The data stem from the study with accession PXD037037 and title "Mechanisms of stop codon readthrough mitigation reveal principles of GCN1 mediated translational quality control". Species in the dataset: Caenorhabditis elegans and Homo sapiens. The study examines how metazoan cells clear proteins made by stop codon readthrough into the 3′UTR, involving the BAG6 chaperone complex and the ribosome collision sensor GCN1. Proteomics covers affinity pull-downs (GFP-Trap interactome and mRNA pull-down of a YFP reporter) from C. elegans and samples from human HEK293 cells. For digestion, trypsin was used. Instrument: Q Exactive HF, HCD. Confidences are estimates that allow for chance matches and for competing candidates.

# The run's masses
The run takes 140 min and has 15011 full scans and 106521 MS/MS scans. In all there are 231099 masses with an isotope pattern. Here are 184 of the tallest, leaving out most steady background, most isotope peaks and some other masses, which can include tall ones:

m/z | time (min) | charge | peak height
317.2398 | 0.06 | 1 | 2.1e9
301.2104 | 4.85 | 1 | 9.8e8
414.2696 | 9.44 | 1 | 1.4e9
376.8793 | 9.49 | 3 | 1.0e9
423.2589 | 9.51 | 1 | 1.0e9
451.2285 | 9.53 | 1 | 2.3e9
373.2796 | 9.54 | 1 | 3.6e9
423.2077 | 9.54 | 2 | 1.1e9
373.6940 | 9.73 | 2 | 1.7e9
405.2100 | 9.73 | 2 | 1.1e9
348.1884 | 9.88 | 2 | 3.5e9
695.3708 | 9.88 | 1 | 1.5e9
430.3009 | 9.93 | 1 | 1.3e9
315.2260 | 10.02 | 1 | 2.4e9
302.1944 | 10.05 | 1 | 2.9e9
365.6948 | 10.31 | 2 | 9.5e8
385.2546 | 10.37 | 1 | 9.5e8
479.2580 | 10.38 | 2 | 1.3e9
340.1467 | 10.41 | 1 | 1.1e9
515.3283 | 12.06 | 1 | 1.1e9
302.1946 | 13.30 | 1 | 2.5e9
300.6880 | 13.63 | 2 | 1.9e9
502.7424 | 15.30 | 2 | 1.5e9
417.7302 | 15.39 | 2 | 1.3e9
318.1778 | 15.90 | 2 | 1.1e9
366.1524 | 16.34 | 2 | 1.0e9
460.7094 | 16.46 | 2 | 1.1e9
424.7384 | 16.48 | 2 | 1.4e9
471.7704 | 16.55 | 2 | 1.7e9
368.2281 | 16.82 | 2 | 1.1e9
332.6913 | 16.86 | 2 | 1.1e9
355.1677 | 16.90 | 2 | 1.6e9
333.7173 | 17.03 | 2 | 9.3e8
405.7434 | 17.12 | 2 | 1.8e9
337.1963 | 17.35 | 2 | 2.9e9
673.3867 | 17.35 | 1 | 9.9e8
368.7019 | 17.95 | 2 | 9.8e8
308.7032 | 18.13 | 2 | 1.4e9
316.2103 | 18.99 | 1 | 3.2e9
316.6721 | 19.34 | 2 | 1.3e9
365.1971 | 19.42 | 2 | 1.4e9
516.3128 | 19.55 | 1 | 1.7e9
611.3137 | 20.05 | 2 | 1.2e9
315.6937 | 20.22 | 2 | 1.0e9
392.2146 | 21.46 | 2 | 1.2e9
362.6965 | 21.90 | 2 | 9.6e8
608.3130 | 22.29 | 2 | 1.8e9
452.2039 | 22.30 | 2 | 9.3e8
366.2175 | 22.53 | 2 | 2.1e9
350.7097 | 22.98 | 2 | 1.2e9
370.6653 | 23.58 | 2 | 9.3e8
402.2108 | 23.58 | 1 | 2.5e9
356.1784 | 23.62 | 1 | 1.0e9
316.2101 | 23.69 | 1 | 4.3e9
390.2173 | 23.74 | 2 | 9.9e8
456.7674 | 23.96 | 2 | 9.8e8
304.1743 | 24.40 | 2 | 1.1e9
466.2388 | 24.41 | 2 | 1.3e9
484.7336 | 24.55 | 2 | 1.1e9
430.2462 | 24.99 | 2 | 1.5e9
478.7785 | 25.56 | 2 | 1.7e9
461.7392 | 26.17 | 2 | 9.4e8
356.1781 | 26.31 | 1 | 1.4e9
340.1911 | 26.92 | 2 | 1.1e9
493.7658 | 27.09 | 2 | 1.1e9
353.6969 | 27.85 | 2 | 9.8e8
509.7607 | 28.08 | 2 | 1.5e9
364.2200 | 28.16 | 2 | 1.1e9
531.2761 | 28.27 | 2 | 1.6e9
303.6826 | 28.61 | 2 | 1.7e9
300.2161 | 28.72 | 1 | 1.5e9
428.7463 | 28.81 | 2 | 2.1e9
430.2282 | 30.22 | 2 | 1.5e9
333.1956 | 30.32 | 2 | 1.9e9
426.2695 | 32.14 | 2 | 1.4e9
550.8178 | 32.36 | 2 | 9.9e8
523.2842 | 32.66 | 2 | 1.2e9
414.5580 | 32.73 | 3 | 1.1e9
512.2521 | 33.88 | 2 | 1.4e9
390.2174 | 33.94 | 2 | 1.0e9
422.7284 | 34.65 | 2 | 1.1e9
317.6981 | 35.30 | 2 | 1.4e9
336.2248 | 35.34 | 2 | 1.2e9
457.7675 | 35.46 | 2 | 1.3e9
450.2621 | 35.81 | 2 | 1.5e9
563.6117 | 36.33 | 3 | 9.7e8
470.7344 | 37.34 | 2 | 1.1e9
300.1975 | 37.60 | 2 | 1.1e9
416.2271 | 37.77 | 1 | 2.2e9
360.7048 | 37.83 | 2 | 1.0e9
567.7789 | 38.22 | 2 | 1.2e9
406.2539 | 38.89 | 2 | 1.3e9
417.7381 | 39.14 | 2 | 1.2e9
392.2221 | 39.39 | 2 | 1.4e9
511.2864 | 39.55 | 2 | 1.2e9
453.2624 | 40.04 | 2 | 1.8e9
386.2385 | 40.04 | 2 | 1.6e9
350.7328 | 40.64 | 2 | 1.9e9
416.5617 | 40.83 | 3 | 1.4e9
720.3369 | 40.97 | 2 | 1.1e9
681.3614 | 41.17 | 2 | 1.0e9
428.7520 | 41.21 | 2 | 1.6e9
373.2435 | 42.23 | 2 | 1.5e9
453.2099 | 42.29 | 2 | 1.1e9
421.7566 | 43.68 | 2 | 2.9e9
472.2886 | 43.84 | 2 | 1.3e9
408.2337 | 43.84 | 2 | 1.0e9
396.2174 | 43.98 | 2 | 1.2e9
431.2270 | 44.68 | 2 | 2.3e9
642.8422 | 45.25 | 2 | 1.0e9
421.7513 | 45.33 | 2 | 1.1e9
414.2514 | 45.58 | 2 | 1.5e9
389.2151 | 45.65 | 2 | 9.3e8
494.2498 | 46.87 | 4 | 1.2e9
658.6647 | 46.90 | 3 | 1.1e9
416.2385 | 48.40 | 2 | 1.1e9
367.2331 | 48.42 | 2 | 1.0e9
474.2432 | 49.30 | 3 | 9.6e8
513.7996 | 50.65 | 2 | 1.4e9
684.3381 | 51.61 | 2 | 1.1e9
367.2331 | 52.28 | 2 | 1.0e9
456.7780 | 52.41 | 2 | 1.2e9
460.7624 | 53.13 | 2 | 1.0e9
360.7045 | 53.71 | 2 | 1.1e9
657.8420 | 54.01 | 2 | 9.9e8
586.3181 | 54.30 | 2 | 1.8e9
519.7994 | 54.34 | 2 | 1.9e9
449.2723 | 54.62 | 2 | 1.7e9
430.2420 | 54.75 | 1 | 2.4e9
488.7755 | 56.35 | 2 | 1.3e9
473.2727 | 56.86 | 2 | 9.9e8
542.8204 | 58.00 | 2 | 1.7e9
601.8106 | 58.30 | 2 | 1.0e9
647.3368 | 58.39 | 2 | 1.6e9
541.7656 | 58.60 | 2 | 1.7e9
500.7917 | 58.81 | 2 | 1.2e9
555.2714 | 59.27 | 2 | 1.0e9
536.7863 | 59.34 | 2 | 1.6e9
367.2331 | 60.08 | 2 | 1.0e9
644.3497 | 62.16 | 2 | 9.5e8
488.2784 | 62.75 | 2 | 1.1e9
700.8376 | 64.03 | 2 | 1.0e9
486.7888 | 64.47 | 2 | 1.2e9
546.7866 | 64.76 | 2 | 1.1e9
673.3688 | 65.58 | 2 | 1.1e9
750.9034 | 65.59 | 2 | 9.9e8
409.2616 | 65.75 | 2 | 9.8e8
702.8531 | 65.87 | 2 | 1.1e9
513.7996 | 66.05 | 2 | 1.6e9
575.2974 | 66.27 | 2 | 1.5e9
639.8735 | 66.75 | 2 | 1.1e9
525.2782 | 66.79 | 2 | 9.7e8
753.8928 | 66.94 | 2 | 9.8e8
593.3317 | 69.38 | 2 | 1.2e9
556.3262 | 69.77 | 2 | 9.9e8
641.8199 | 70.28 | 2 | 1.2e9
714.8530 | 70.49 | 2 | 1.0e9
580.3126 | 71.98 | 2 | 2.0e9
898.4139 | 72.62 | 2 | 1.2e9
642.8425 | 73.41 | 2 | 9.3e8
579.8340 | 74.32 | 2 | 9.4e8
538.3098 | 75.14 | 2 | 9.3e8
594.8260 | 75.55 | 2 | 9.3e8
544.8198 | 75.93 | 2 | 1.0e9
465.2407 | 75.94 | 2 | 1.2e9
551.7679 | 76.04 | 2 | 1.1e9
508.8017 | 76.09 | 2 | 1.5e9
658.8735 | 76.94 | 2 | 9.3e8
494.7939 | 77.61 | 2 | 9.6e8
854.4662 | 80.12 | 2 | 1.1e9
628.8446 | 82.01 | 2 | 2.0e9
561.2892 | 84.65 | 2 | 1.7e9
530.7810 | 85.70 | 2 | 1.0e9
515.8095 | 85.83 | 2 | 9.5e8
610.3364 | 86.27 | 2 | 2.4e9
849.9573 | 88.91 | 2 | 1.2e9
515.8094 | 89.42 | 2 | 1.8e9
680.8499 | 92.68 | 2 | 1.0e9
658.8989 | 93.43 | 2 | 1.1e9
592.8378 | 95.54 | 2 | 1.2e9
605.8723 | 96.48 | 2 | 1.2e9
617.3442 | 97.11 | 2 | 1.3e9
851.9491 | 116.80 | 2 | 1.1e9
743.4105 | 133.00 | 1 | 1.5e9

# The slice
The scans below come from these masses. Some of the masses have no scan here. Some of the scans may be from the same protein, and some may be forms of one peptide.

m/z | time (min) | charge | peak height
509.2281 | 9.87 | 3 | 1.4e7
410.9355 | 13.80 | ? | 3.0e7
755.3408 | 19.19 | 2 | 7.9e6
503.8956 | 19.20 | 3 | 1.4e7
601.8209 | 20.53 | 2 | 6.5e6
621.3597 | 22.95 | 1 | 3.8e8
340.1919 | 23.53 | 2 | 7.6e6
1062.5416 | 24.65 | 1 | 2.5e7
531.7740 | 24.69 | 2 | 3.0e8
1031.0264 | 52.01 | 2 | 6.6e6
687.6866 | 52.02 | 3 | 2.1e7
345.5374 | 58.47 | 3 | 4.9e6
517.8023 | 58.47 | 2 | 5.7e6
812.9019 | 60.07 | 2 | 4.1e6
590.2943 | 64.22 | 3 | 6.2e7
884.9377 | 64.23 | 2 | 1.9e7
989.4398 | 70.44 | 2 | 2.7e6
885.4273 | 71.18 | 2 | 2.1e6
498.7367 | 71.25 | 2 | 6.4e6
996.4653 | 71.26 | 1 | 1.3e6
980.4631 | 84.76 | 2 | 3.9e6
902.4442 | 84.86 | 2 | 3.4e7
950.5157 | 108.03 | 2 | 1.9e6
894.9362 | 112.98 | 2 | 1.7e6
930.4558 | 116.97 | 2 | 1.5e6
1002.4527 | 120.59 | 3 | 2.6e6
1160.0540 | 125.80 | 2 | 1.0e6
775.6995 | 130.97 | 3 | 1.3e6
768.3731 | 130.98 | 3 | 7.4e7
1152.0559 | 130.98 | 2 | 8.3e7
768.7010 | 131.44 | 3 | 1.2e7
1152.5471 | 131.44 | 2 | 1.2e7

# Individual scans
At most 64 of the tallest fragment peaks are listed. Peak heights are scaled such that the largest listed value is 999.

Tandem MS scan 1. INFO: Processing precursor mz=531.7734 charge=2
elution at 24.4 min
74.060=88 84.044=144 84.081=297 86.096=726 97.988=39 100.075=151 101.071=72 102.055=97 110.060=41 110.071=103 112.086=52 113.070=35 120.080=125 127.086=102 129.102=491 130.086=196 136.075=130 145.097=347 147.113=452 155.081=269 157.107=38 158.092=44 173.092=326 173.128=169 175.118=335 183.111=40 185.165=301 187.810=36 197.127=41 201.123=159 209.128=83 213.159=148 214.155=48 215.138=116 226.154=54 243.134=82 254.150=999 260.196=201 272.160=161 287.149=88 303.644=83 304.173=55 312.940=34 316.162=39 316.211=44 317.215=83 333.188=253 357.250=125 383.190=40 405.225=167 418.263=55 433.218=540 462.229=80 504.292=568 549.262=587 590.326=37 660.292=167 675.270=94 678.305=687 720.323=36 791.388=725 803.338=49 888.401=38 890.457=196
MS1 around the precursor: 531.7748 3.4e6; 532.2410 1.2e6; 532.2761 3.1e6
Best hit: ATVLESEGTR, probability 99%
From: Stomatin-like protein 2, mitochondrial (STOML2, Q9UJZ1, Homo sapiens)
Labelled peaks:
- 74.060: T immonium
- 84.044: E-H2O immonium
- 86.096: L/I immonium
- 102.055: E immonium
- 112.086: R-NH3 immonium
- 145.097: a2
- 155.081: b2-H2O
- 157.107: y1-H2O
- 158.092: y1-NH3
- 173.092: b2
- 173.128: int(TV-CO)
- 175.118: y1
- 183.111: int(TV-H2O)
- 185.165: int(VL-CO)
- 201.123: int(TV)
- 213.159: int(VL)
- 215.138: int(LE-CO)
- 243.134: int(LE)
- 254.150: b3-H2O
- 272.160: b3
- 316.162: y3-NH3
- 333.188: y3
- 462.229: y4
- 549.262: y5
- 660.292: y6-H2O
- 678.305: y6
- 791.388: y7
- 890.457: y8

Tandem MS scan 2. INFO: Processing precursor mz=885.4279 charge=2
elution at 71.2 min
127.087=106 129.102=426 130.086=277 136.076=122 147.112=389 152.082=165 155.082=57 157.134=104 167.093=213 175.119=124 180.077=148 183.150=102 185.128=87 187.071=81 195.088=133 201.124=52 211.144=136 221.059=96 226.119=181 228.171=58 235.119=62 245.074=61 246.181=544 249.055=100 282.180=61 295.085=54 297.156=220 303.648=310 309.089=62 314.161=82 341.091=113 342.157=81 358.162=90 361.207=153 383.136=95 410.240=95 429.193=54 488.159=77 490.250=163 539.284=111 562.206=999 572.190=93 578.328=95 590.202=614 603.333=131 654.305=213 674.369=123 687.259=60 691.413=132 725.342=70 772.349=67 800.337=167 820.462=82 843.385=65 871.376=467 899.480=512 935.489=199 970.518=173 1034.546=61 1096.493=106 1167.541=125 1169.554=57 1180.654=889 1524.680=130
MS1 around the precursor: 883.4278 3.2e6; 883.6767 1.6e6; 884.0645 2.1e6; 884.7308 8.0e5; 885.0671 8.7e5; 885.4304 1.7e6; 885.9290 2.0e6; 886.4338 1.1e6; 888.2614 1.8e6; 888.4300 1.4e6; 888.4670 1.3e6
Best hit: none found

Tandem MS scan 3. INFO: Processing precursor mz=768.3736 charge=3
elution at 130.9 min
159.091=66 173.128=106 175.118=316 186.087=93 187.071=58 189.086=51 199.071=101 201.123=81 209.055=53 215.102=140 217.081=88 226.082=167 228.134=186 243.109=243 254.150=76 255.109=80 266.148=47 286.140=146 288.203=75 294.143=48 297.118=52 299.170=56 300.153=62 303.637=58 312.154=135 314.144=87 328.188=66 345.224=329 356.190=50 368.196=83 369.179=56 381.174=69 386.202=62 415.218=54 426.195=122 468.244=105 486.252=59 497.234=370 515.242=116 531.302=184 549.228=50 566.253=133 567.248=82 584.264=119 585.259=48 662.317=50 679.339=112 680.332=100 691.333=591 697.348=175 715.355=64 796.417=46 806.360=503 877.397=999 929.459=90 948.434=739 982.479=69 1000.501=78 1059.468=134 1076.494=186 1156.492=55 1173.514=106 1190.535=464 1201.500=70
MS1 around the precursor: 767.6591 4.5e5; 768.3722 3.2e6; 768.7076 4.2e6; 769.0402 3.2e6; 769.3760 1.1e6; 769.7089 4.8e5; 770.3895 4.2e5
Best hit: ESLNASIVDAINQAADC[Carbamidomethyl]WGIR, probability 99%
From: Stomatin-like protein 2, mitochondrial (STOML2, Q9UJZ1, Homo sapiens)
Labelled peaks:
- 159.091: W immonium
- 173.128: int(SL-CO)
- 175.118: y1
- 186.087: int(NA)
- 187.071: int(DA)
- 189.086: a2
- 199.071: b2-H2O
- 201.123: int(SL)
- 215.102: int(VD)
- 217.081: b2
- 228.134: int(LN)
- 243.109: int(NQ)
- 286.140: int(VDA)
- 288.203: y2
- 299.170: int(LNA)
- 300.153: int(DAI)
- 312.154: b3-H2O
- 314.144: int(NQA)
- 328.188: int(IVD)
- 345.224: y3
- 356.190: int(INQ)
- 386.202: int(SLNA)
- 415.218: int(SIVD)
- 426.195: b4-H2O
- 497.234: b5-H2O
- 515.242: b5
- 531.302: y4
- 584.264: b6-H2O
- 691.333: y5
- 697.348: b7-H2O
- 715.355: b7
- 796.417: b8-H2O
- 806.360: y6
- 877.397: y7
- 929.459: b9
- 948.434: y8
- 982.479: b10-H2O
- 1000.501: b10
- 1059.468: y9-NH3
- 1076.494: y9
- 1173.514: y10-NH3
- 1190.535: y10

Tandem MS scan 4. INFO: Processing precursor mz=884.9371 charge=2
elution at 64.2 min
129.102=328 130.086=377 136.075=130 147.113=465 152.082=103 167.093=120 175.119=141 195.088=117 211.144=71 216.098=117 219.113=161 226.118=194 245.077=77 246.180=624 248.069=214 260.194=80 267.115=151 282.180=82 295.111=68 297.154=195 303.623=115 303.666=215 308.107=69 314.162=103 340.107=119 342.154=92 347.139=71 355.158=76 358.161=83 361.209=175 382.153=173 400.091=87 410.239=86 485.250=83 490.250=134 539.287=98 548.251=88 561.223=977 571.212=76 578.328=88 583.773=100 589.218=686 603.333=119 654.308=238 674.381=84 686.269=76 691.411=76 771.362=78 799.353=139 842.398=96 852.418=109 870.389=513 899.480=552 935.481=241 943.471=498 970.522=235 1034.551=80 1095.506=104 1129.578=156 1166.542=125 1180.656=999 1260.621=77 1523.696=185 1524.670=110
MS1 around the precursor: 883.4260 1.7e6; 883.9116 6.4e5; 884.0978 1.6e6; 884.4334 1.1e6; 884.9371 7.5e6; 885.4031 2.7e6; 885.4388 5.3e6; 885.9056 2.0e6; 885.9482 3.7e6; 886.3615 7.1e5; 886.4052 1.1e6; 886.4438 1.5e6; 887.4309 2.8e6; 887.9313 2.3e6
Best hit: SC[Carbamidomethyl]FGHPLAPQALEDVK, probability 99%
From: Mitochondrial Rho GTPase 2 (RHOT2, Q8IXI1, Homo sapiens)
Labelled peaks:
- 129.102: y1-H2O
- 130.086: y1-NH3
- 147.113: y1
- 167.093: int(GH-CO)
- 195.088: int(GH)
- 211.144: int(PL)
- 226.118: int(PQ)
- 245.077: int(ED)
- 246.180: y2
- 248.069: b2
- 282.180: int(PLA)
- 297.154: int(APQ)
- 308.107: int(C[Carbamidomethyl]F)
- 342.154: int(FGH)
- 358.161: int(LED)
- 361.209: y3
- 410.239: int(LAPQ)
- 490.250: y4
- 548.251: b10^2
- 561.223: a5
- 571.212: b5-H2O
- 578.328: int(PLAPQA)
- 583.773: b11^2
- 589.218: b5
- 603.333: y5
- 654.308: int(PQALED)
- 674.381: y6
- 686.269: b6
- 771.362: a7
- 799.353: b7
- 842.398: a8
- 870.389: b8
- 899.480: y8
- 970.522: y9
- 1095.506: b10
- 1166.542: b11
- 1180.656: y11
- 1523.696: b14

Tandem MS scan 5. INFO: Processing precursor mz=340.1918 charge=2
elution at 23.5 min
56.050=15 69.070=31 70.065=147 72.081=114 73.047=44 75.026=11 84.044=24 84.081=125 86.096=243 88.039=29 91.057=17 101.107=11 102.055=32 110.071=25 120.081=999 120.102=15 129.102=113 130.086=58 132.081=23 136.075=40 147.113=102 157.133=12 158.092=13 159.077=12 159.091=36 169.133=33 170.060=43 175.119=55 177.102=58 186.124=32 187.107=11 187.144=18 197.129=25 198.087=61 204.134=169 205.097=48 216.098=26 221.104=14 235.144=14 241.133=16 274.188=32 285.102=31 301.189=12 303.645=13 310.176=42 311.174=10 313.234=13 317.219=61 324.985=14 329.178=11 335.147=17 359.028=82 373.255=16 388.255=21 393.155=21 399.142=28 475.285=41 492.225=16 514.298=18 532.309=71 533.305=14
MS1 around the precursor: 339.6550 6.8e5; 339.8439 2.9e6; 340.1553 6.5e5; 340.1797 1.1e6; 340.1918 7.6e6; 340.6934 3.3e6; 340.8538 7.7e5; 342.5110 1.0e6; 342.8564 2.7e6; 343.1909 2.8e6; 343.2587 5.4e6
Best hit: FGSALGK, probability 98%
From: Splicing factor ESS-2 homolog (ESS2, Q96DF8, Homo sapiens)
Labelled peaks:
- 84.081: K-NH3 immonium
- 86.096: L/I immonium
- 101.107: K immonium
- 120.081: F immonium
- 129.102: y1-H2O
- 130.086: y1-NH3
- 147.113: y1
- 159.077: int(SA)
- 177.102: a2
- 186.124: y2-H2O
- 187.107: y2-NH3
- 198.087: int(GSA-H2O)
- 204.134: y2
- 205.097: b2
- 216.098: int(GSA)
- 317.219: y3
- 388.255: y4
- 475.285: y5
- 514.298: y6-H2O
- 532.309: y6

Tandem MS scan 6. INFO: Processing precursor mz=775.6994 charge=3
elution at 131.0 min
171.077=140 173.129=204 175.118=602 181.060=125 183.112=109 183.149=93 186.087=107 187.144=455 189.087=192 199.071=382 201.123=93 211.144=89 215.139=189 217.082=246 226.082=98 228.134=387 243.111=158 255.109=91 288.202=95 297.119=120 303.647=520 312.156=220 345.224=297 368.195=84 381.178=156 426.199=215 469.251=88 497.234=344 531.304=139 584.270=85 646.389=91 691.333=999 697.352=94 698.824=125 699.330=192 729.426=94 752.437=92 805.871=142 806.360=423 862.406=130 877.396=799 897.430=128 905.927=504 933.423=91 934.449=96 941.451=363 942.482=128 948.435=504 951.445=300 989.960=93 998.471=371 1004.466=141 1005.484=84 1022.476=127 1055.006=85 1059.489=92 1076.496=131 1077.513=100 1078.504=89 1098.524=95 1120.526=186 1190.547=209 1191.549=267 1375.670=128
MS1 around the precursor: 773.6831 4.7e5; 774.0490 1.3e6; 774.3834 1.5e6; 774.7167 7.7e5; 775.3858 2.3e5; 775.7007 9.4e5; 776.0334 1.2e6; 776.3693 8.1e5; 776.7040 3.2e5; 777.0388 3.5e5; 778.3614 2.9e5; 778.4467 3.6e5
Compared with scan 3, the neutral mass is about 21.98 Da heavier. The peaks in common include scan 3's y3, y4, y5, y6, y7, y8, y9 and y10. Shifted by that mass: scan 3's b9 to 951.445, b10 to 1022.476.
Best hit: ESLNASIVDAINQAADC[Carbamidomethyl]WGIR plus a sodium ion in place of a proton (+21.982 Da), site not determined, probability 90%
From: Stomatin-like protein 2, mitochondrial (STOML2, Q9UJZ1, Homo sapiens)
Labelled peaks:
- 173.129: int(SL-CO)
- 175.118: y1
- 183.112: int(SL-H2O)
- 186.087: int(NA)
- 189.087: a2
- 199.071: b2-H2O
- 201.123: int(SL)
- 217.082: b2
- 228.134: int(LN)
- 243.111: int(NQ)
- 288.202: y2
- 312.156: b3-H2O
- 345.224: y3
- 426.199: b4-H2O
- 497.234: b5-H2O
- 531.304: y4
- 584.270: b6-H2O
- 691.333: y5
- 697.352: b7-H2O
- 805.871: y14^2
- 806.360: y6
- 862.406: y15^2
- 877.396: y7
- 905.927: y16^2
- 933.423: b9-H2O
- 941.451: y17^2
- 948.435: y8
- 951.445: b9
- 989.960: y18-NH3^2
- 998.471: y18^2
- 1004.466: b10-H2O
- 1022.476: b10
- 1055.006: y19^2
- 1076.496: y9
- 1098.524: y20^2
- 1190.547: y10
- 1191.549: y10 13C

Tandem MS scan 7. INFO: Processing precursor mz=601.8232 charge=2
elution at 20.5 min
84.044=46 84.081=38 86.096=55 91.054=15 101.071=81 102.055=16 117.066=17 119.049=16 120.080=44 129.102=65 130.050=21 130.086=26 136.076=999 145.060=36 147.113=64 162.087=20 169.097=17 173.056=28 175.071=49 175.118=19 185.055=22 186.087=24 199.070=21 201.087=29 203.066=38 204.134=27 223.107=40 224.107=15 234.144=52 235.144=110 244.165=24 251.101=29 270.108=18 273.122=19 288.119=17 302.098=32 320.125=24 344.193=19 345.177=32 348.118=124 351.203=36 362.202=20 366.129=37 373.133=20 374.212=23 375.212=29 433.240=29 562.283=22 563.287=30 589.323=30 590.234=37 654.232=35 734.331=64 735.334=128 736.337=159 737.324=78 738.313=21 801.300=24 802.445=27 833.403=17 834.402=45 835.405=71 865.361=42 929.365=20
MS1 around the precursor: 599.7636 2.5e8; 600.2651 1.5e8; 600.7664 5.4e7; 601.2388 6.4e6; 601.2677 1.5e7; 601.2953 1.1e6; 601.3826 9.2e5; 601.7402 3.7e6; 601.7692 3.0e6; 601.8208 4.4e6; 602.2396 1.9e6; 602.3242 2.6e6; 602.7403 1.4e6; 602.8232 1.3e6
Best hit: ESAINVAEGK[Carbamidomethyl]K, probability 35% / EALERLEQSK, probability 20%
From: Stomatin-like protein 2, mitochondrial (STOML2, Q9UJZ1, Homo sapiens), if the peptide is right
Labelled peaks (first sequence):
- 84.044: E-H2O immonium
- 84.081: K-NH3 immonium
- 86.096: L/I immonium
- 102.055: a1
- 129.102: y1-H2O
- 130.086: y1-NH3
- 147.113: y1
- 199.070: b2-H2O
- 270.108: b3-H2O
- 288.119: b3
- 589.323: y5
- 802.445: y7

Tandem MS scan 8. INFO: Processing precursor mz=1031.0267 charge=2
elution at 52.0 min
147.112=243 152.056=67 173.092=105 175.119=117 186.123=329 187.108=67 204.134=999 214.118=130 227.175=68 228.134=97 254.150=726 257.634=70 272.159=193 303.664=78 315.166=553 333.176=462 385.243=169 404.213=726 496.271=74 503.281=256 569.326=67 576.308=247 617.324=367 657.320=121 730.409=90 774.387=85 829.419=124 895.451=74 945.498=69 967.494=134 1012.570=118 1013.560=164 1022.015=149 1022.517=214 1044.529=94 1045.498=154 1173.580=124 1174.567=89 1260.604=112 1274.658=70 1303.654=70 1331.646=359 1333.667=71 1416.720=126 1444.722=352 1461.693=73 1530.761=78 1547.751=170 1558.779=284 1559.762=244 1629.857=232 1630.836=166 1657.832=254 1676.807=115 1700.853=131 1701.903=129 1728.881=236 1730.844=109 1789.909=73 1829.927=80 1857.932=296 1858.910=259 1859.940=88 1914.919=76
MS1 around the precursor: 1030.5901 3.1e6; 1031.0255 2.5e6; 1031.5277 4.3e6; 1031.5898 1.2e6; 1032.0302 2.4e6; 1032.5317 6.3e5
Compared with scan 1, the neutral mass is about 998.51 Da heavier. Recurring here: that scan's b2 and b3. Shifted by that mass: scan 1's y5 to 1547.751 (y15 here), y6 to 1676.807 (y16 here), y7 to 1789.909 (y17 here).
Best hit: ATVLESEGTRESAINVAEGK, probability 99%
From: Stomatin-like protein 2, mitochondrial (STOML2, Q9UJZ1, Homo sapiens)
Labelled peaks:
- 147.112: y1
- 173.092: b2
- 186.123: y2-H2O
- 187.108: y2-NH3
- 204.134: y2
- 214.118: int(NV)
- 228.134: int(IN)
- 254.150: b3-H2O
- 272.159: b3
- 315.166: y3-H2O
- 333.176: y3
- 385.243: b4
- 404.213: y4
- 496.271: b5-H2O
- 503.281: y5
- 617.324: y6
- 657.320: b13-H2O^2
- 730.409: y7
- 774.387: y15^2
- 829.419: b16^2
- 895.451: y17^2
- 1022.015: parent-H2O^2
- 1022.517: parent-NH3^2
- 1044.529: b10
- 1173.580: b11
- 1260.604: b12
- 1274.658: y12
- 1303.654: a13
- 1331.646: b13
- 1444.722: b14
- 1547.751: y15
- 1558.779: b15
- 1657.832: b16
- 1676.807: y16
- 1728.881: b17
- 1789.909: y17
- 1829.927: a18
- 1857.932: b18
- 1914.919: b19

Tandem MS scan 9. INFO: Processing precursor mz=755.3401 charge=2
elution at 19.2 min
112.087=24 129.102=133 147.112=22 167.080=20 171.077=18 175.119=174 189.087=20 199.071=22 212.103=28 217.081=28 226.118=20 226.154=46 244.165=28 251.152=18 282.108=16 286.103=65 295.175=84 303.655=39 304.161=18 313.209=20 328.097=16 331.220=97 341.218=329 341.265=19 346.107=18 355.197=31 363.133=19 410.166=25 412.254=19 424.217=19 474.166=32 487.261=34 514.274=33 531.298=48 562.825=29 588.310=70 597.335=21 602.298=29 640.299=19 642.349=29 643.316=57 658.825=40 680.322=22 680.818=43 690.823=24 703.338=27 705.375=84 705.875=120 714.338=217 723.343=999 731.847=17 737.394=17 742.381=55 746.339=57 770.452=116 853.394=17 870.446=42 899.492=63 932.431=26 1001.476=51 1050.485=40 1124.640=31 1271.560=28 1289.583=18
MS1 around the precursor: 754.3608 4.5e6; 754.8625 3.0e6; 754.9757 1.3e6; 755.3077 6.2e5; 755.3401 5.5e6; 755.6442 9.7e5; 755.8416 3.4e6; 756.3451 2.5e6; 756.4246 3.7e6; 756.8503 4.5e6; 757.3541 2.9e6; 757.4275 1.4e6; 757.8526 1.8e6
Best hit: ESM[Oxidation]QMQVEAERR, probability 90%
From: Stomatin-like protein 2, mitochondrial (STOML2, Q9UJZ1, Homo sapiens)
Labelled peaks:
- 112.087: R-NH3 immonium
- 175.119: y1
- 189.087: a2
- 199.071: b2-H2O
- 217.081: b2
- 313.209: y2-H2O
- 331.220: y2
- 346.107: b3-H2O
- 474.166: b4-H2O
- 514.274: y4-NH3
- 531.298: y4
- 643.316: y5-NH3
- 658.825: y11-CH4SO^2
- 690.823: y11^2
- 723.343: parent-CH4SO^2
- 742.381: y6-NH3
- 746.339: parent-H2O^2
- 870.446: y7-NH3
- 1001.476: y8-NH3
- 1271.560: b11-CH4SO

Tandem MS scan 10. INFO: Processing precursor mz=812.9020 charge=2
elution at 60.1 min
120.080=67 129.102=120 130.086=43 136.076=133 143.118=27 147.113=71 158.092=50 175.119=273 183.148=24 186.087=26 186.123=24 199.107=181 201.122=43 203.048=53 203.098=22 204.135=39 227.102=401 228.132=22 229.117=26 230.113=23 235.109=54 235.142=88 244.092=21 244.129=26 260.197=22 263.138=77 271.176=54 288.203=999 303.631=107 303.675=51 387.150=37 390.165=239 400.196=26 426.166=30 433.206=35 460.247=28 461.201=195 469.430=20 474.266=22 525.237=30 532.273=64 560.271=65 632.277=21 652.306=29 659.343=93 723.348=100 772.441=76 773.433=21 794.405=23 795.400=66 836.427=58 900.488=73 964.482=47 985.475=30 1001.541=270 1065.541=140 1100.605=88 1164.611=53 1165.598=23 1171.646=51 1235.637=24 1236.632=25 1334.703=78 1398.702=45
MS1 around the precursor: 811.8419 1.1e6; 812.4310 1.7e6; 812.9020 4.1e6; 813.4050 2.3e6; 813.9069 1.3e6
Best hit: PEYAVTQLAQTTM[Oxidation]R, probability 99%
From: Stomatin-like protein 2, mitochondrial (STOML2, Q9UJZ1, Homo sapiens)
Labelled peaks:
- 136.076: Y immonium
- 158.092: y1-NH3
- 175.119: y1
- 199.107: a2
- 227.102: b2
- 390.165: b3
- 433.206: a4
- 460.247: y4-CH4SO
- 461.201: b4
- 532.273: a5
- 560.271: b5
- 652.306: y5
- 659.343: y6-CH4SO
- 723.348: y6
- 836.427: y7
- 900.488: y8-CH4SO
- 964.482: y8
- 1001.541: y9-CH4SO
- 1065.541: y9
- 1100.605: y10-CH4SO
- 1164.611: y10
- 1171.646: y11-CH4SO
- 1235.637: y11
- 1236.632: y11 13C
- 1334.703: y12-CH4SO
- 1398.702: y12

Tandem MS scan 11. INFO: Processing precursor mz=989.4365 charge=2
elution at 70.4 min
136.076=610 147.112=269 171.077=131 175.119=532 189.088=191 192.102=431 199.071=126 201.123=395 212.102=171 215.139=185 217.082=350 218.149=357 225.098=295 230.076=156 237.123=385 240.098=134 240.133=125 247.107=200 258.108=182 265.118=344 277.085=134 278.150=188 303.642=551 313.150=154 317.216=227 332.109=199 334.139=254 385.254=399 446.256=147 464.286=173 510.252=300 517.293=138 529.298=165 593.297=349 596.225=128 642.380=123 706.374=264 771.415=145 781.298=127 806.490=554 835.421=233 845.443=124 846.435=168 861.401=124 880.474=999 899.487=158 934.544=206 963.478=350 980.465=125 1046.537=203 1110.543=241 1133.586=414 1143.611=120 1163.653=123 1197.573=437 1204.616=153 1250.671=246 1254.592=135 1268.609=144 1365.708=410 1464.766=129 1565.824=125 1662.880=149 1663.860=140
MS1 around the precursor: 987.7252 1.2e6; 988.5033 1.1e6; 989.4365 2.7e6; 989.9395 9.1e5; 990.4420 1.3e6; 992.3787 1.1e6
Best hit: YTSEDNASFQEIM[Oxidation]EVAK, probability 99%
From: Splicing factor ESS-2 homolog (ESS2, Q96DF8, Homo sapiens)
Labelled peaks:
- 136.076: Y immonium
- 147.112: y1
- 201.123: y2-NH3
- 218.149: y2
- 237.123: a2
- 247.107: b2-H2O
- 265.118: b2
- 317.216: y3
- 332.109: int(SED)
- 334.139: b3-H2O
- 446.256: y4
- 529.298: y5-CH4SO
- 593.297: y5
- 596.225: b5
- 642.380: y6-CH4SO
- 706.374: y6
- 781.298: b7
- 835.421: y7
- 963.478: y8
- 1110.543: y9
- 1133.586: y10-CH4SO
- 1197.573: y10
- 1204.616: y11-CH4SO
- 1268.609: y11

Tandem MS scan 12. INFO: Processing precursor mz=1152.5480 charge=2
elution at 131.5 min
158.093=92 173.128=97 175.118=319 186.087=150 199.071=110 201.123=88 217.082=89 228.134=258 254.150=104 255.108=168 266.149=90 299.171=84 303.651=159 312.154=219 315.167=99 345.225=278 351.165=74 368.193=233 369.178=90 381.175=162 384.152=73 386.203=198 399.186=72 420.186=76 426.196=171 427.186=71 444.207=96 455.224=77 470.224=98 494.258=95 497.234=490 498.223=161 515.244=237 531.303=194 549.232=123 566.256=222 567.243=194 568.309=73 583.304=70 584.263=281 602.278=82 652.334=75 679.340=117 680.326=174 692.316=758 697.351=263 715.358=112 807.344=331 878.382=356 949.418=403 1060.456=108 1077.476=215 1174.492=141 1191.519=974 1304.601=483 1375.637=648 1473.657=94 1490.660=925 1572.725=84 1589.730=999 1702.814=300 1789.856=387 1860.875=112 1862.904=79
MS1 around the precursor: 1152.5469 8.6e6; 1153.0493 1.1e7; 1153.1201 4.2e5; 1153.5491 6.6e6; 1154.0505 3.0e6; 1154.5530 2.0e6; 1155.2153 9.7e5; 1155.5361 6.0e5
Best hit: no peptide assigned

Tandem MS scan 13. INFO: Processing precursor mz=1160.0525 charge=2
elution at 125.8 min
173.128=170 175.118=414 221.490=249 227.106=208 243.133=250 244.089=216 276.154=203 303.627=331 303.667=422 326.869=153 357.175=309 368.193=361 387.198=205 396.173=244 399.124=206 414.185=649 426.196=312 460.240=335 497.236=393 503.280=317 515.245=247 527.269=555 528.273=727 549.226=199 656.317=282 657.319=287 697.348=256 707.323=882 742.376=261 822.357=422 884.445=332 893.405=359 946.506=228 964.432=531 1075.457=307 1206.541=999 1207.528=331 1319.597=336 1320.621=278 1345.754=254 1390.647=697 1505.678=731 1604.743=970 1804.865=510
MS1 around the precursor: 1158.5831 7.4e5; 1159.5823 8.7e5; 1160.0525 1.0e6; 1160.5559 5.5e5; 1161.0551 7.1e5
Compared with scan 3, this peptide measures about 15.99 Da heavier. The peaks in common include scan 3's b5 and y1. Moved by the same mass: that scan's y5 to 707.323, y6 to 822.357, y7 to 893.405, y8 to 964.432, y10 to 1206.541.
Best hit: ESLNASIVDAINQAADC[Carbamidomethyl]W[Oxidation]GIR, probability 70%
From: Stomatin-like protein 2, mitochondrial (STOML2, Q9UJZ1, Homo sapiens), if the peptide is right
Labelled peaks:
- 175.118: y1
- 426.196: b4-H2O
- 497.236: b5-H2O
- 515.245: b5
- 697.348: b7-H2O
- 707.323: y5
- 822.357: y6
- 893.405: y7
- 964.432: y8
- 1075.457: y9-NH3
- 1206.541: y10
- 1319.597: y11
- 1390.647: y12
- 1505.678: y13
- 1604.743: y14
- 1804.865: y16

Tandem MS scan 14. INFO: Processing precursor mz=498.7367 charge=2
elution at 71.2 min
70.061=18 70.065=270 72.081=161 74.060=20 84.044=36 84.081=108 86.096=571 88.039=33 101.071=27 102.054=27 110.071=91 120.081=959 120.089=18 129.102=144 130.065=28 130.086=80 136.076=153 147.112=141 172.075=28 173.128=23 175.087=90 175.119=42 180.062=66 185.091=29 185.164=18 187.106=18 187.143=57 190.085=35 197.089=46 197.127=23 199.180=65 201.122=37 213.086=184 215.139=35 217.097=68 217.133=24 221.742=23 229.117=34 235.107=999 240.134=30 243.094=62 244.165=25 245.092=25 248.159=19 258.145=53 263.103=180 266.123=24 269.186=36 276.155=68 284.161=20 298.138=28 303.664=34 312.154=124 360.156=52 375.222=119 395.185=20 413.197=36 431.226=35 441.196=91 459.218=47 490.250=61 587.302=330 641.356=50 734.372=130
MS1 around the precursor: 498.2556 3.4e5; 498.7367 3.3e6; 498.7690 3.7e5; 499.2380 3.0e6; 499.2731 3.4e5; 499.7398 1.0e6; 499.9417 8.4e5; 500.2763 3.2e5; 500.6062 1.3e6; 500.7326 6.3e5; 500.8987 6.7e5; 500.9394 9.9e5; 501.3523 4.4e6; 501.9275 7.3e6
Best hit: DFFPDVEK, probability 99%
From: Splicing factor ESS-2 homolog (ESS2, Q96DF8, Homo sapiens)
Labelled peaks:
- 70.065: P immonium
- 72.081: V immonium
- 84.044: E-H2O immonium
- 84.081: K-NH3 immonium
- 88.039: a1
- 102.054: E immonium
- 120.081: F immonium
- 129.102: y1-H2O
- 130.086: y1-NH3
- 147.112: y1
- 185.091: int(PD-CO)
- 201.122: int(VE-CO)
- 213.086: int(PD)
- 229.117: int(VE)
- 235.107: a2
- 245.092: b2-H2O
- 258.145: y2-H2O
- 263.103: b2
- 276.155: y2
- 312.154: int(PDV)
- 360.156: int(FPD)
- 375.222: y3
- 441.196: int(PDVE)
- 490.250: y4
- 587.302: y5
- 734.372: y6

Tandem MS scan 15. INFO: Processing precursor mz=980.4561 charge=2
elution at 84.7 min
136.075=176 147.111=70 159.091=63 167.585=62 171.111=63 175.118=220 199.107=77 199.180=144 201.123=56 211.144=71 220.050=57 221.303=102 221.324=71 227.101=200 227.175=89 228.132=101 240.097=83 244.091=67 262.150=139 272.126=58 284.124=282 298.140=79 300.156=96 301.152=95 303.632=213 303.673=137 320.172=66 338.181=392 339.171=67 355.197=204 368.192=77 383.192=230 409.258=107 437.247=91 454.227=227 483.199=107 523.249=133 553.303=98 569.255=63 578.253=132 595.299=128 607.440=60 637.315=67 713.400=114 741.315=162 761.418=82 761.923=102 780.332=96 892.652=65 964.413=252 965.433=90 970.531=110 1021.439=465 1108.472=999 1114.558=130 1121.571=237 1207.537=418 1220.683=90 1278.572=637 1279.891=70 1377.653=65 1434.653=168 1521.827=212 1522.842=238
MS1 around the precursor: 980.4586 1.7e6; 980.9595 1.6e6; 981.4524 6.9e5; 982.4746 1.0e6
Best hit: no peptide assigned

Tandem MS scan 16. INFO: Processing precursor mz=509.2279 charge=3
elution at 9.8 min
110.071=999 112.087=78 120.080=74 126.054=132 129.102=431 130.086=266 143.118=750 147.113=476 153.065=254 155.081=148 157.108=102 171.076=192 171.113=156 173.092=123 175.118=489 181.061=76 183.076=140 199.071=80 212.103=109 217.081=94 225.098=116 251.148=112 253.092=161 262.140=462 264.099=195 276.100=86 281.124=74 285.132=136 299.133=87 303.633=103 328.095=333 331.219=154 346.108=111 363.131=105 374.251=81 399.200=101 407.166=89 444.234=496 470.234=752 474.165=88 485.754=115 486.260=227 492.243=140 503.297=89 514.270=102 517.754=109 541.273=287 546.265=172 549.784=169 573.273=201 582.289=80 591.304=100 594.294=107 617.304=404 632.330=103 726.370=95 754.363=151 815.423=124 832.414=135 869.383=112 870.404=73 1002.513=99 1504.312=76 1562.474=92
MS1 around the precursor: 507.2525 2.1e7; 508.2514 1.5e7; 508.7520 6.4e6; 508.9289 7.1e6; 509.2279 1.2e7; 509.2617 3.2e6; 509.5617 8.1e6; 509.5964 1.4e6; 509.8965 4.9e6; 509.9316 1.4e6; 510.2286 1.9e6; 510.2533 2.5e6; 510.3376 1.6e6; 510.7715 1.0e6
Relative to scan 9, the neutral mass is about 16.00 Da heavier. Shared peaks include that scan's b2, y1 and y2.
Best hit: ESM[Oxidation]QM[Oxidation]QVEAERR, probability 90%
From: Stomatin-like protein 2, mitochondrial (STOML2, Q9UJZ1, Homo sapiens)
Labelled peaks:
- 112.087: R-NH3 immonium
- 157.108: y1-H2O
- 175.118: y1
- 199.071: b2-H2O
- 217.081: b2
- 331.219: y2
- 346.108: b3-H2O
- 444.234: y7^2
- 474.165: b4-H2O
- 485.754: y8-CH4SO^2
- 514.270: y4-NH3
- 517.754: y8^2
- 573.273: y9-NH3^2
Another precursor seems to contribute: RTPDFHDK, 2+, precursor 508.25. Ions: y1 147.113, y2 262.140, y3 399.200, b4 470.234, y4 546.265, b5 617.304, b6 754.363, b7 869.383

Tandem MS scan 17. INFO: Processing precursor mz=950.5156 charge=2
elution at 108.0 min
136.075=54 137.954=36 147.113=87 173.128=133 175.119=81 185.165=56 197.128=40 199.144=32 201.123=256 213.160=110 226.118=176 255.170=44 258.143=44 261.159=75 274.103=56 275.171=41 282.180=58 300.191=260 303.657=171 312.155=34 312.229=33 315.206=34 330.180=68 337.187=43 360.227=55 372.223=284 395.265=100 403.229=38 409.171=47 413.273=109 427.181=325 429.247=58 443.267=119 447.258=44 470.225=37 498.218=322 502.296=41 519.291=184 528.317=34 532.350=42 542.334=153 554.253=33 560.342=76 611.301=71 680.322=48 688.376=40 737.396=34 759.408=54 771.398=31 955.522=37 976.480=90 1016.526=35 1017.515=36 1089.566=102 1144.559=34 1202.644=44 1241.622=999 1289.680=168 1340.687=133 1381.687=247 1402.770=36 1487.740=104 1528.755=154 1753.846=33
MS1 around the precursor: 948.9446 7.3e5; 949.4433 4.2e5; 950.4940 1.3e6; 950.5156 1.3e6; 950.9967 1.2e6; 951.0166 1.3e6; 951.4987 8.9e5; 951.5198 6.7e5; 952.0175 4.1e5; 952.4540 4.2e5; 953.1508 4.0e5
Best hit: TVVLFVPQQEAWVVER, probability 99%
From: Stomatin-like protein 2, mitochondrial (STOML2, Q9UJZ1, Homo sapiens)
Labelled peaks:
- 173.128: a2
- 175.119: y1
- 185.165: int(VL-CO)
- 197.128: int(VP)
- 199.144: int(VV)
- 201.123: b2
- 213.160: int(VL)
- 226.118: int(PQ)
- 261.159: int(LF)
- 282.180: b3-H2O
- 300.191: b3
- 312.229: int(VVL)
- 360.227: int(VLF)
- 395.265: b4-H2O
- 403.229: y3
- 413.273: b4
- 502.296: y4
- 532.350: a5
- 542.334: b5-H2O
- 554.253: int(PQQEA)
- 560.342: b5
- 688.376: y5
- 759.408: y6
- 1016.526: y8
- 1144.559: y9
- 1241.622: y10
- 1340.687: y11
- 1487.740: y12

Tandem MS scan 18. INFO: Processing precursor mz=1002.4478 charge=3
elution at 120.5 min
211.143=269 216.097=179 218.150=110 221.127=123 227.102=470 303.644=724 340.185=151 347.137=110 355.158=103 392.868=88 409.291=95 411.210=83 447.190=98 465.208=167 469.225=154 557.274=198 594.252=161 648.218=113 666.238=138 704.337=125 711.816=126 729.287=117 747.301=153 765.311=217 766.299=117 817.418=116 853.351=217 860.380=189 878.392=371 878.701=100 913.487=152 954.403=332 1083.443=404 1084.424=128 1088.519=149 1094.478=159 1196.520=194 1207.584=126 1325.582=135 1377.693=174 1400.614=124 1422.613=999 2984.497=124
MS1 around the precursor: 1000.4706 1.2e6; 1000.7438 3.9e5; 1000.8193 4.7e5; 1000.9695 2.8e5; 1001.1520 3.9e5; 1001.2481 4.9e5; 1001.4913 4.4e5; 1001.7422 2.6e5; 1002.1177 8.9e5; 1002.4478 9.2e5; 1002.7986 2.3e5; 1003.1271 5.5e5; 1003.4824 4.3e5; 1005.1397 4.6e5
Best hit: SGSSM[Oxidation]EAVLPIMSQ[Deamidated]FPEIETC[Carbamidomethyl]VEC[Carbamidomethyl]SAK selected as M+1, probability 45% / SGSSM[Oxidation]EAVLPIMSQFPEIETC[Carbamidomethyl]VEC[Carbamidomethyl]SAK selected as M+2, probability 40%
From: Mitochondrial Rho GTPase 2 (RHOT2, Q8IXI1, Homo sapiens)
Labelled peaks (first sequence):
- 211.143: int(LP)
- 218.150: y2
- 227.102: int(PE)
- 340.185: int(PEI)
- 447.190: int(M[Oxidation]EAV)
- 465.208: y4
- 469.225: int(PEIE)
- 594.252: y5
- 648.218: b7-H2O
- 666.238: b7
- 711.816: y12^2
- 747.301: b8-H2O
- 765.311: b8
- 853.351: y7
- 860.380: b9-H2O
- 878.392: b9
- 954.403: y8
- 1083.443: y9
- 1088.519: b11
- 1196.520: y10
- 1325.582: y11
- 1422.613: y12

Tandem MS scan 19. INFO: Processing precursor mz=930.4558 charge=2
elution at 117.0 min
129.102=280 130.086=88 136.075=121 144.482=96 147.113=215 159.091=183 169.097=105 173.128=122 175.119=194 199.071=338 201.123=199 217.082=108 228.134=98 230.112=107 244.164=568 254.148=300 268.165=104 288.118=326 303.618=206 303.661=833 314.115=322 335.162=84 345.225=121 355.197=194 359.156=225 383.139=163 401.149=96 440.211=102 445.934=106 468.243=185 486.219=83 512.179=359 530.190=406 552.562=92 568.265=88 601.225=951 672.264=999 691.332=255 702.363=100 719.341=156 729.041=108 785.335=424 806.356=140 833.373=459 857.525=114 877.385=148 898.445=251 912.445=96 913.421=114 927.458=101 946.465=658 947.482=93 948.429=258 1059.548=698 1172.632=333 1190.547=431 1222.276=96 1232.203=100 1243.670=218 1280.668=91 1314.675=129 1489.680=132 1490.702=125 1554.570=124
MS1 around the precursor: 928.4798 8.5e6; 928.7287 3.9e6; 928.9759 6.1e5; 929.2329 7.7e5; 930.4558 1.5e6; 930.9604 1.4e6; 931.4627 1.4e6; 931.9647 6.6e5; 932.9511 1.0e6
Compared with scan 3, this peptide measures about 443.20 Da lighter. The peaks in common include scan 3's y1, y3, y5, y6, y7, y8 and y10.
Best hit: ASIVDAINQAADC[Carbamidomethyl]WGIR, probability 99%
From: Stomatin-like protein 2, mitochondrial (STOML2, Q9UJZ1, Homo sapiens)
Labelled peaks:
- 159.091: W immonium
- 175.119: y1
- 244.164: a3
- 254.148: b3-H2O
- 345.225: y3
- 468.243: b5-H2O
- 691.332: y5
- 806.356: y6
- 877.385: y7
- 948.429: y8
- 1190.547: y10
- 1489.680: y13

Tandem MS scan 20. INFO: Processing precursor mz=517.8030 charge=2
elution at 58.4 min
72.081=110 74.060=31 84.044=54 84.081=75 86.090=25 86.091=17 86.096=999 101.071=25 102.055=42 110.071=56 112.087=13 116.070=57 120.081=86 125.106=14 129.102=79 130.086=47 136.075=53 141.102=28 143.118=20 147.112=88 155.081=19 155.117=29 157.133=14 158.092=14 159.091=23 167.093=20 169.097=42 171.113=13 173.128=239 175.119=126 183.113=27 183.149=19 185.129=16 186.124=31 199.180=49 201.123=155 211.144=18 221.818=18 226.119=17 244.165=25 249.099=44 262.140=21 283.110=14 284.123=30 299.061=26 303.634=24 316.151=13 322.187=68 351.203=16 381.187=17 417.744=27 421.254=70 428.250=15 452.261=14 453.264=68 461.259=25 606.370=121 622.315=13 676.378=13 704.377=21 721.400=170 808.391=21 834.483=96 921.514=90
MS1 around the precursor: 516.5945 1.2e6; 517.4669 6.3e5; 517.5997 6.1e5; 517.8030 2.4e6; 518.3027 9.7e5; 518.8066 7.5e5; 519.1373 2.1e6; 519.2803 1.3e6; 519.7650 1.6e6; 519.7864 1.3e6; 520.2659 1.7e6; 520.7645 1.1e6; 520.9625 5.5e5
Best hit: LSLDK[Carbamidomethyl]VFR, probability 75%
From: Stomatin-like protein 2, mitochondrial (STOML2, Q9UJZ1, Homo sapiens), if the peptide is right
Labelled peaks:
- 72.081: V immonium
- 86.096: L/I immonium
- 112.087: R-NH3 immonium
- 120.081: F immonium
- 158.092: y1-NH3
- 173.128: a2
- 175.119: y1
- 183.113: b2-H2O
- 201.123: b2
- 316.151: int(SLD)
- 322.187: y2
- 417.744: y6^2
- 421.254: y3
- 461.259: y7^2
- 606.370: y4
- 704.377: y5-NH3
- 721.400: y5
- 834.483: y6
- 921.514: y7

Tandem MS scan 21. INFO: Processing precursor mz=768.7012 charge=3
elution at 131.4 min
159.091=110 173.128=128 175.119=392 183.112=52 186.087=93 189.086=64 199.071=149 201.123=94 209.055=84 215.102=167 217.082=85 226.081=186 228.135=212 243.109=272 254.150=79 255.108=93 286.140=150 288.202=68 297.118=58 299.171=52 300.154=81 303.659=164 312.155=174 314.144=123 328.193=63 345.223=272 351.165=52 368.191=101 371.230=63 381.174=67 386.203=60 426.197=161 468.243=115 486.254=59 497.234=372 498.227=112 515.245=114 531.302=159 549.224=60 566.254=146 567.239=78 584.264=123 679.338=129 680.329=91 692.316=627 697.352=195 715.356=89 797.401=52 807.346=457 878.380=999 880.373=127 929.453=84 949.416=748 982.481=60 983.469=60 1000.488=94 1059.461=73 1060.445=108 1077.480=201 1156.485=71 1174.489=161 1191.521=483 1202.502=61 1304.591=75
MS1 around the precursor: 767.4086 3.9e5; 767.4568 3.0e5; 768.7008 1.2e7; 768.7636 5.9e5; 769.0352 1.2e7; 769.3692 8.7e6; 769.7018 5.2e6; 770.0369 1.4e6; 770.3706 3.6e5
Best hit: not identified

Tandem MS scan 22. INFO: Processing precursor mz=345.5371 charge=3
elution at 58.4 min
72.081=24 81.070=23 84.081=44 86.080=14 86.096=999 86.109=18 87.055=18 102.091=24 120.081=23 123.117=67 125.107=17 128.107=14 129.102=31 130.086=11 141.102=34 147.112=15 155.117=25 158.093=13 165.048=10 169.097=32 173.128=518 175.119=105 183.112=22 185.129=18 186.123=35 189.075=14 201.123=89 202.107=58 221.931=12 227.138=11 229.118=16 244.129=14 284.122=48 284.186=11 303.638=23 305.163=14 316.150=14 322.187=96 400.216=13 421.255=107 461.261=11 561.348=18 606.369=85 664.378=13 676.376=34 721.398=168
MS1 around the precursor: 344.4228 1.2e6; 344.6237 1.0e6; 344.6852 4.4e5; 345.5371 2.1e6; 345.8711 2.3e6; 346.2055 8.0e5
Best hit: LSLDK[Carbamidomethyl]VFR, probability 75%
From: Stomatin-like protein 2, mitochondrial (STOML2, Q9UJZ1, Homo sapiens), if the peptide is right
Labelled peaks:
- 72.081: V immonium
- 86.096: L/I immonium
- 120.081: F immonium
- 158.093: y1-NH3
- 173.128: a2
- 175.119: y1
- 183.112: b2-H2O
- 201.123: b2
- 229.118: int(LD)
- 305.163: y2-NH3
- 316.150: int(SLD)
- 322.187: y2
- 400.216: int(DK[Carbamidomethyl]V)
- 421.255: y3
- 461.261: y7^2
- 606.369: y4
- 721.398: y5

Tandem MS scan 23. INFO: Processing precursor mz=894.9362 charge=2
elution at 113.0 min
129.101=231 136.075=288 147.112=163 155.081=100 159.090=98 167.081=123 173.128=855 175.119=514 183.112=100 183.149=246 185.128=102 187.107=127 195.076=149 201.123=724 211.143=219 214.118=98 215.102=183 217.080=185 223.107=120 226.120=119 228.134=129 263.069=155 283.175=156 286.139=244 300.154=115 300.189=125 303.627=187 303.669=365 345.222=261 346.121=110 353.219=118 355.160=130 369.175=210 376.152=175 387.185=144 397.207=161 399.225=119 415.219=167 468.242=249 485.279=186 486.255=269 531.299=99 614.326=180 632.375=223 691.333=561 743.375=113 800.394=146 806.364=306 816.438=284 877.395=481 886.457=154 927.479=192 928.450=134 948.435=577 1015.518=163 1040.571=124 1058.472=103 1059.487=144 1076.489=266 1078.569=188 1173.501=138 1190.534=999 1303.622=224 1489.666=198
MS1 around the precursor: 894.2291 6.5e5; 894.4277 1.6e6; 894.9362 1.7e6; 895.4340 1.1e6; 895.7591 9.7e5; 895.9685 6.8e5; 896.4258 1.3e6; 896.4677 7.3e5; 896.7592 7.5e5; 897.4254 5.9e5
Against scan 19, the neutral mass is about 71.04 Da lighter. Shared peaks include that scan's y1, y3, y5, y6, y7, y8, y10 and y13.
Best hit: SIVDAINQAADC[Carbamidomethyl]WGIR, probability 99%
From: Stomatin-like protein 2, mitochondrial (STOML2, Q9UJZ1, Homo sapiens)
Labelled peaks:
- 159.090: W immonium
- 173.128: a2
- 175.119: y1
- 183.112: b2-H2O
- 185.128: int(AI)
- 187.107: int(VD-CO)
- 201.123: b2
- 215.102: int(VD)
- 228.134: int(IN)
- 286.139: int(VDA)
- 300.154: int(DAI)
- 300.189: b3
- 345.222: y3
- 397.207: b4-H2O
- 399.225: int(IVDA)
- 415.219: b4
- 468.242: b5-H2O
- 486.255: b5
- 531.299: y4
- 691.333: y5
- 806.364: y6
- 877.395: y7
- 948.435: y8
- 1058.472: y9-H2O
- 1076.489: y9
- 1173.501: y10-NH3
- 1190.534: y10
- 1303.622: y11
- 1489.666: y13

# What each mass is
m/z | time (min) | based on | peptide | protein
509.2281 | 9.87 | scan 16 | ESM[Oxidation]QM[Oxidation]QVEAERR | STOML2
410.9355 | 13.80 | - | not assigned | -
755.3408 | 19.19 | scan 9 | ESM[Oxidation]QMQVEAERR | STOML2
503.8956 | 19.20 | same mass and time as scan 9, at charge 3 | ESM[Oxidation]QMQVEAERR | STOML2
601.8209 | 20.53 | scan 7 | ESAINVAEGK[Carbamidomethyl]K (only a guess) | STOML2, if the peptide is right
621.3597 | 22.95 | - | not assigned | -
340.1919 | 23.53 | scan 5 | FGSALGK | ESS2
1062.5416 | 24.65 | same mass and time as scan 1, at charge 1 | ATVLESEGTR | STOML2
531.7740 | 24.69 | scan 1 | ATVLESEGTR | STOML2
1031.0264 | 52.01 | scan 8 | ATVLESEGTRESAINVAEGK | STOML2
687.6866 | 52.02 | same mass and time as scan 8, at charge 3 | ATVLESEGTRESAINVAEGK | STOML2
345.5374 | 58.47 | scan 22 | LSLDK[Carbamidomethyl]VFR (uncertain) | STOML2, if the peptide is right
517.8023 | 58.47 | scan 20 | LSLDK[Carbamidomethyl]VFR (uncertain) | STOML2, if the peptide is right
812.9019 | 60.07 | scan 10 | PEYAVTQLAQTTM[Oxidation]R | STOML2
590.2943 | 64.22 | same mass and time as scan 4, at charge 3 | SC[Carbamidomethyl]FGHPLAPQALEDVK | RHOT2
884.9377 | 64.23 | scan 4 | SC[Carbamidomethyl]FGHPLAPQALEDVK | RHOT2
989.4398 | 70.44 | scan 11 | YTSEDNASFQEIM[Oxidation]EVAK | ESS2
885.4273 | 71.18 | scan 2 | not assigned | -
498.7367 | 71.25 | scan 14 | DFFPDVEK | ESS2
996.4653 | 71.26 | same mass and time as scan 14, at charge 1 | DFFPDVEK | ESS2
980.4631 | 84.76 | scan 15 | not assigned | -
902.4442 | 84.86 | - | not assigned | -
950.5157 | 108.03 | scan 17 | TVVLFVPQQEAWVVER | STOML2
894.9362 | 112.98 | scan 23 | SIVDAINQAADC[Carbamidomethyl]WGIR | STOML2
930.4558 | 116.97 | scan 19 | ASIVDAINQAADC[Carbamidomethyl]WGIR | STOML2
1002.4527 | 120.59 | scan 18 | SGSSM[Oxidation]EAVLPIMSQ[Deamidated]FPEIETC[Carbamidomethyl]VEC[Carbamidomethyl]SAK selected as M+1 (uncertain) | RHOT2
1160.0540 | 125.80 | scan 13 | ESLNASIVDAINQAADC[Carbamidomethyl]W[Oxidation]GIR (uncertain) | STOML2, if the peptide is right
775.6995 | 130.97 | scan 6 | ESLNASIVDAINQAADC[Carbamidomethyl]WGIR, carrying a sodium ion in place of a proton (+21.982 Da) at an undetermined site | STOML2
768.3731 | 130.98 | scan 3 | ESLNASIVDAINQAADC[Carbamidomethyl]WGIR | STOML2
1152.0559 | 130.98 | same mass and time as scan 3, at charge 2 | ESLNASIVDAINQAADC[Carbamidomethyl]WGIR | STOML2
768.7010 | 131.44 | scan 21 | not assigned | -
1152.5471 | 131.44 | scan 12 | not assigned | -

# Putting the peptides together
- Scans 1, 3, 6, 8, 9, 10, 16, 17, 19 and 23: 8 peptides of Stomatin-like protein 2, mitochondrial (STOML2, Q9UJZ1, Homo sapiens). These scans cover residues 36-51, 122-135, 151-171, 188-199 and 202-221 of its 356 residues. Scans 7, 13, 20 and 22 may belong here too.
- Scans 4 and 18: 2 peptides of Mitochondrial Rho GTPase 2 (RHOT2, Q8IXI1, Homo sapiens). These scans cover residues 124-150 and 215-230 of its 618 residues.
- Scans 5, 11 and 14: 3 peptides of Splicing factor ESS-2 homolog (ESS2, Q96DF8, Homo sapiens). These scans cover residues 54-61, 87-93 and 155-171 of its 476 residues.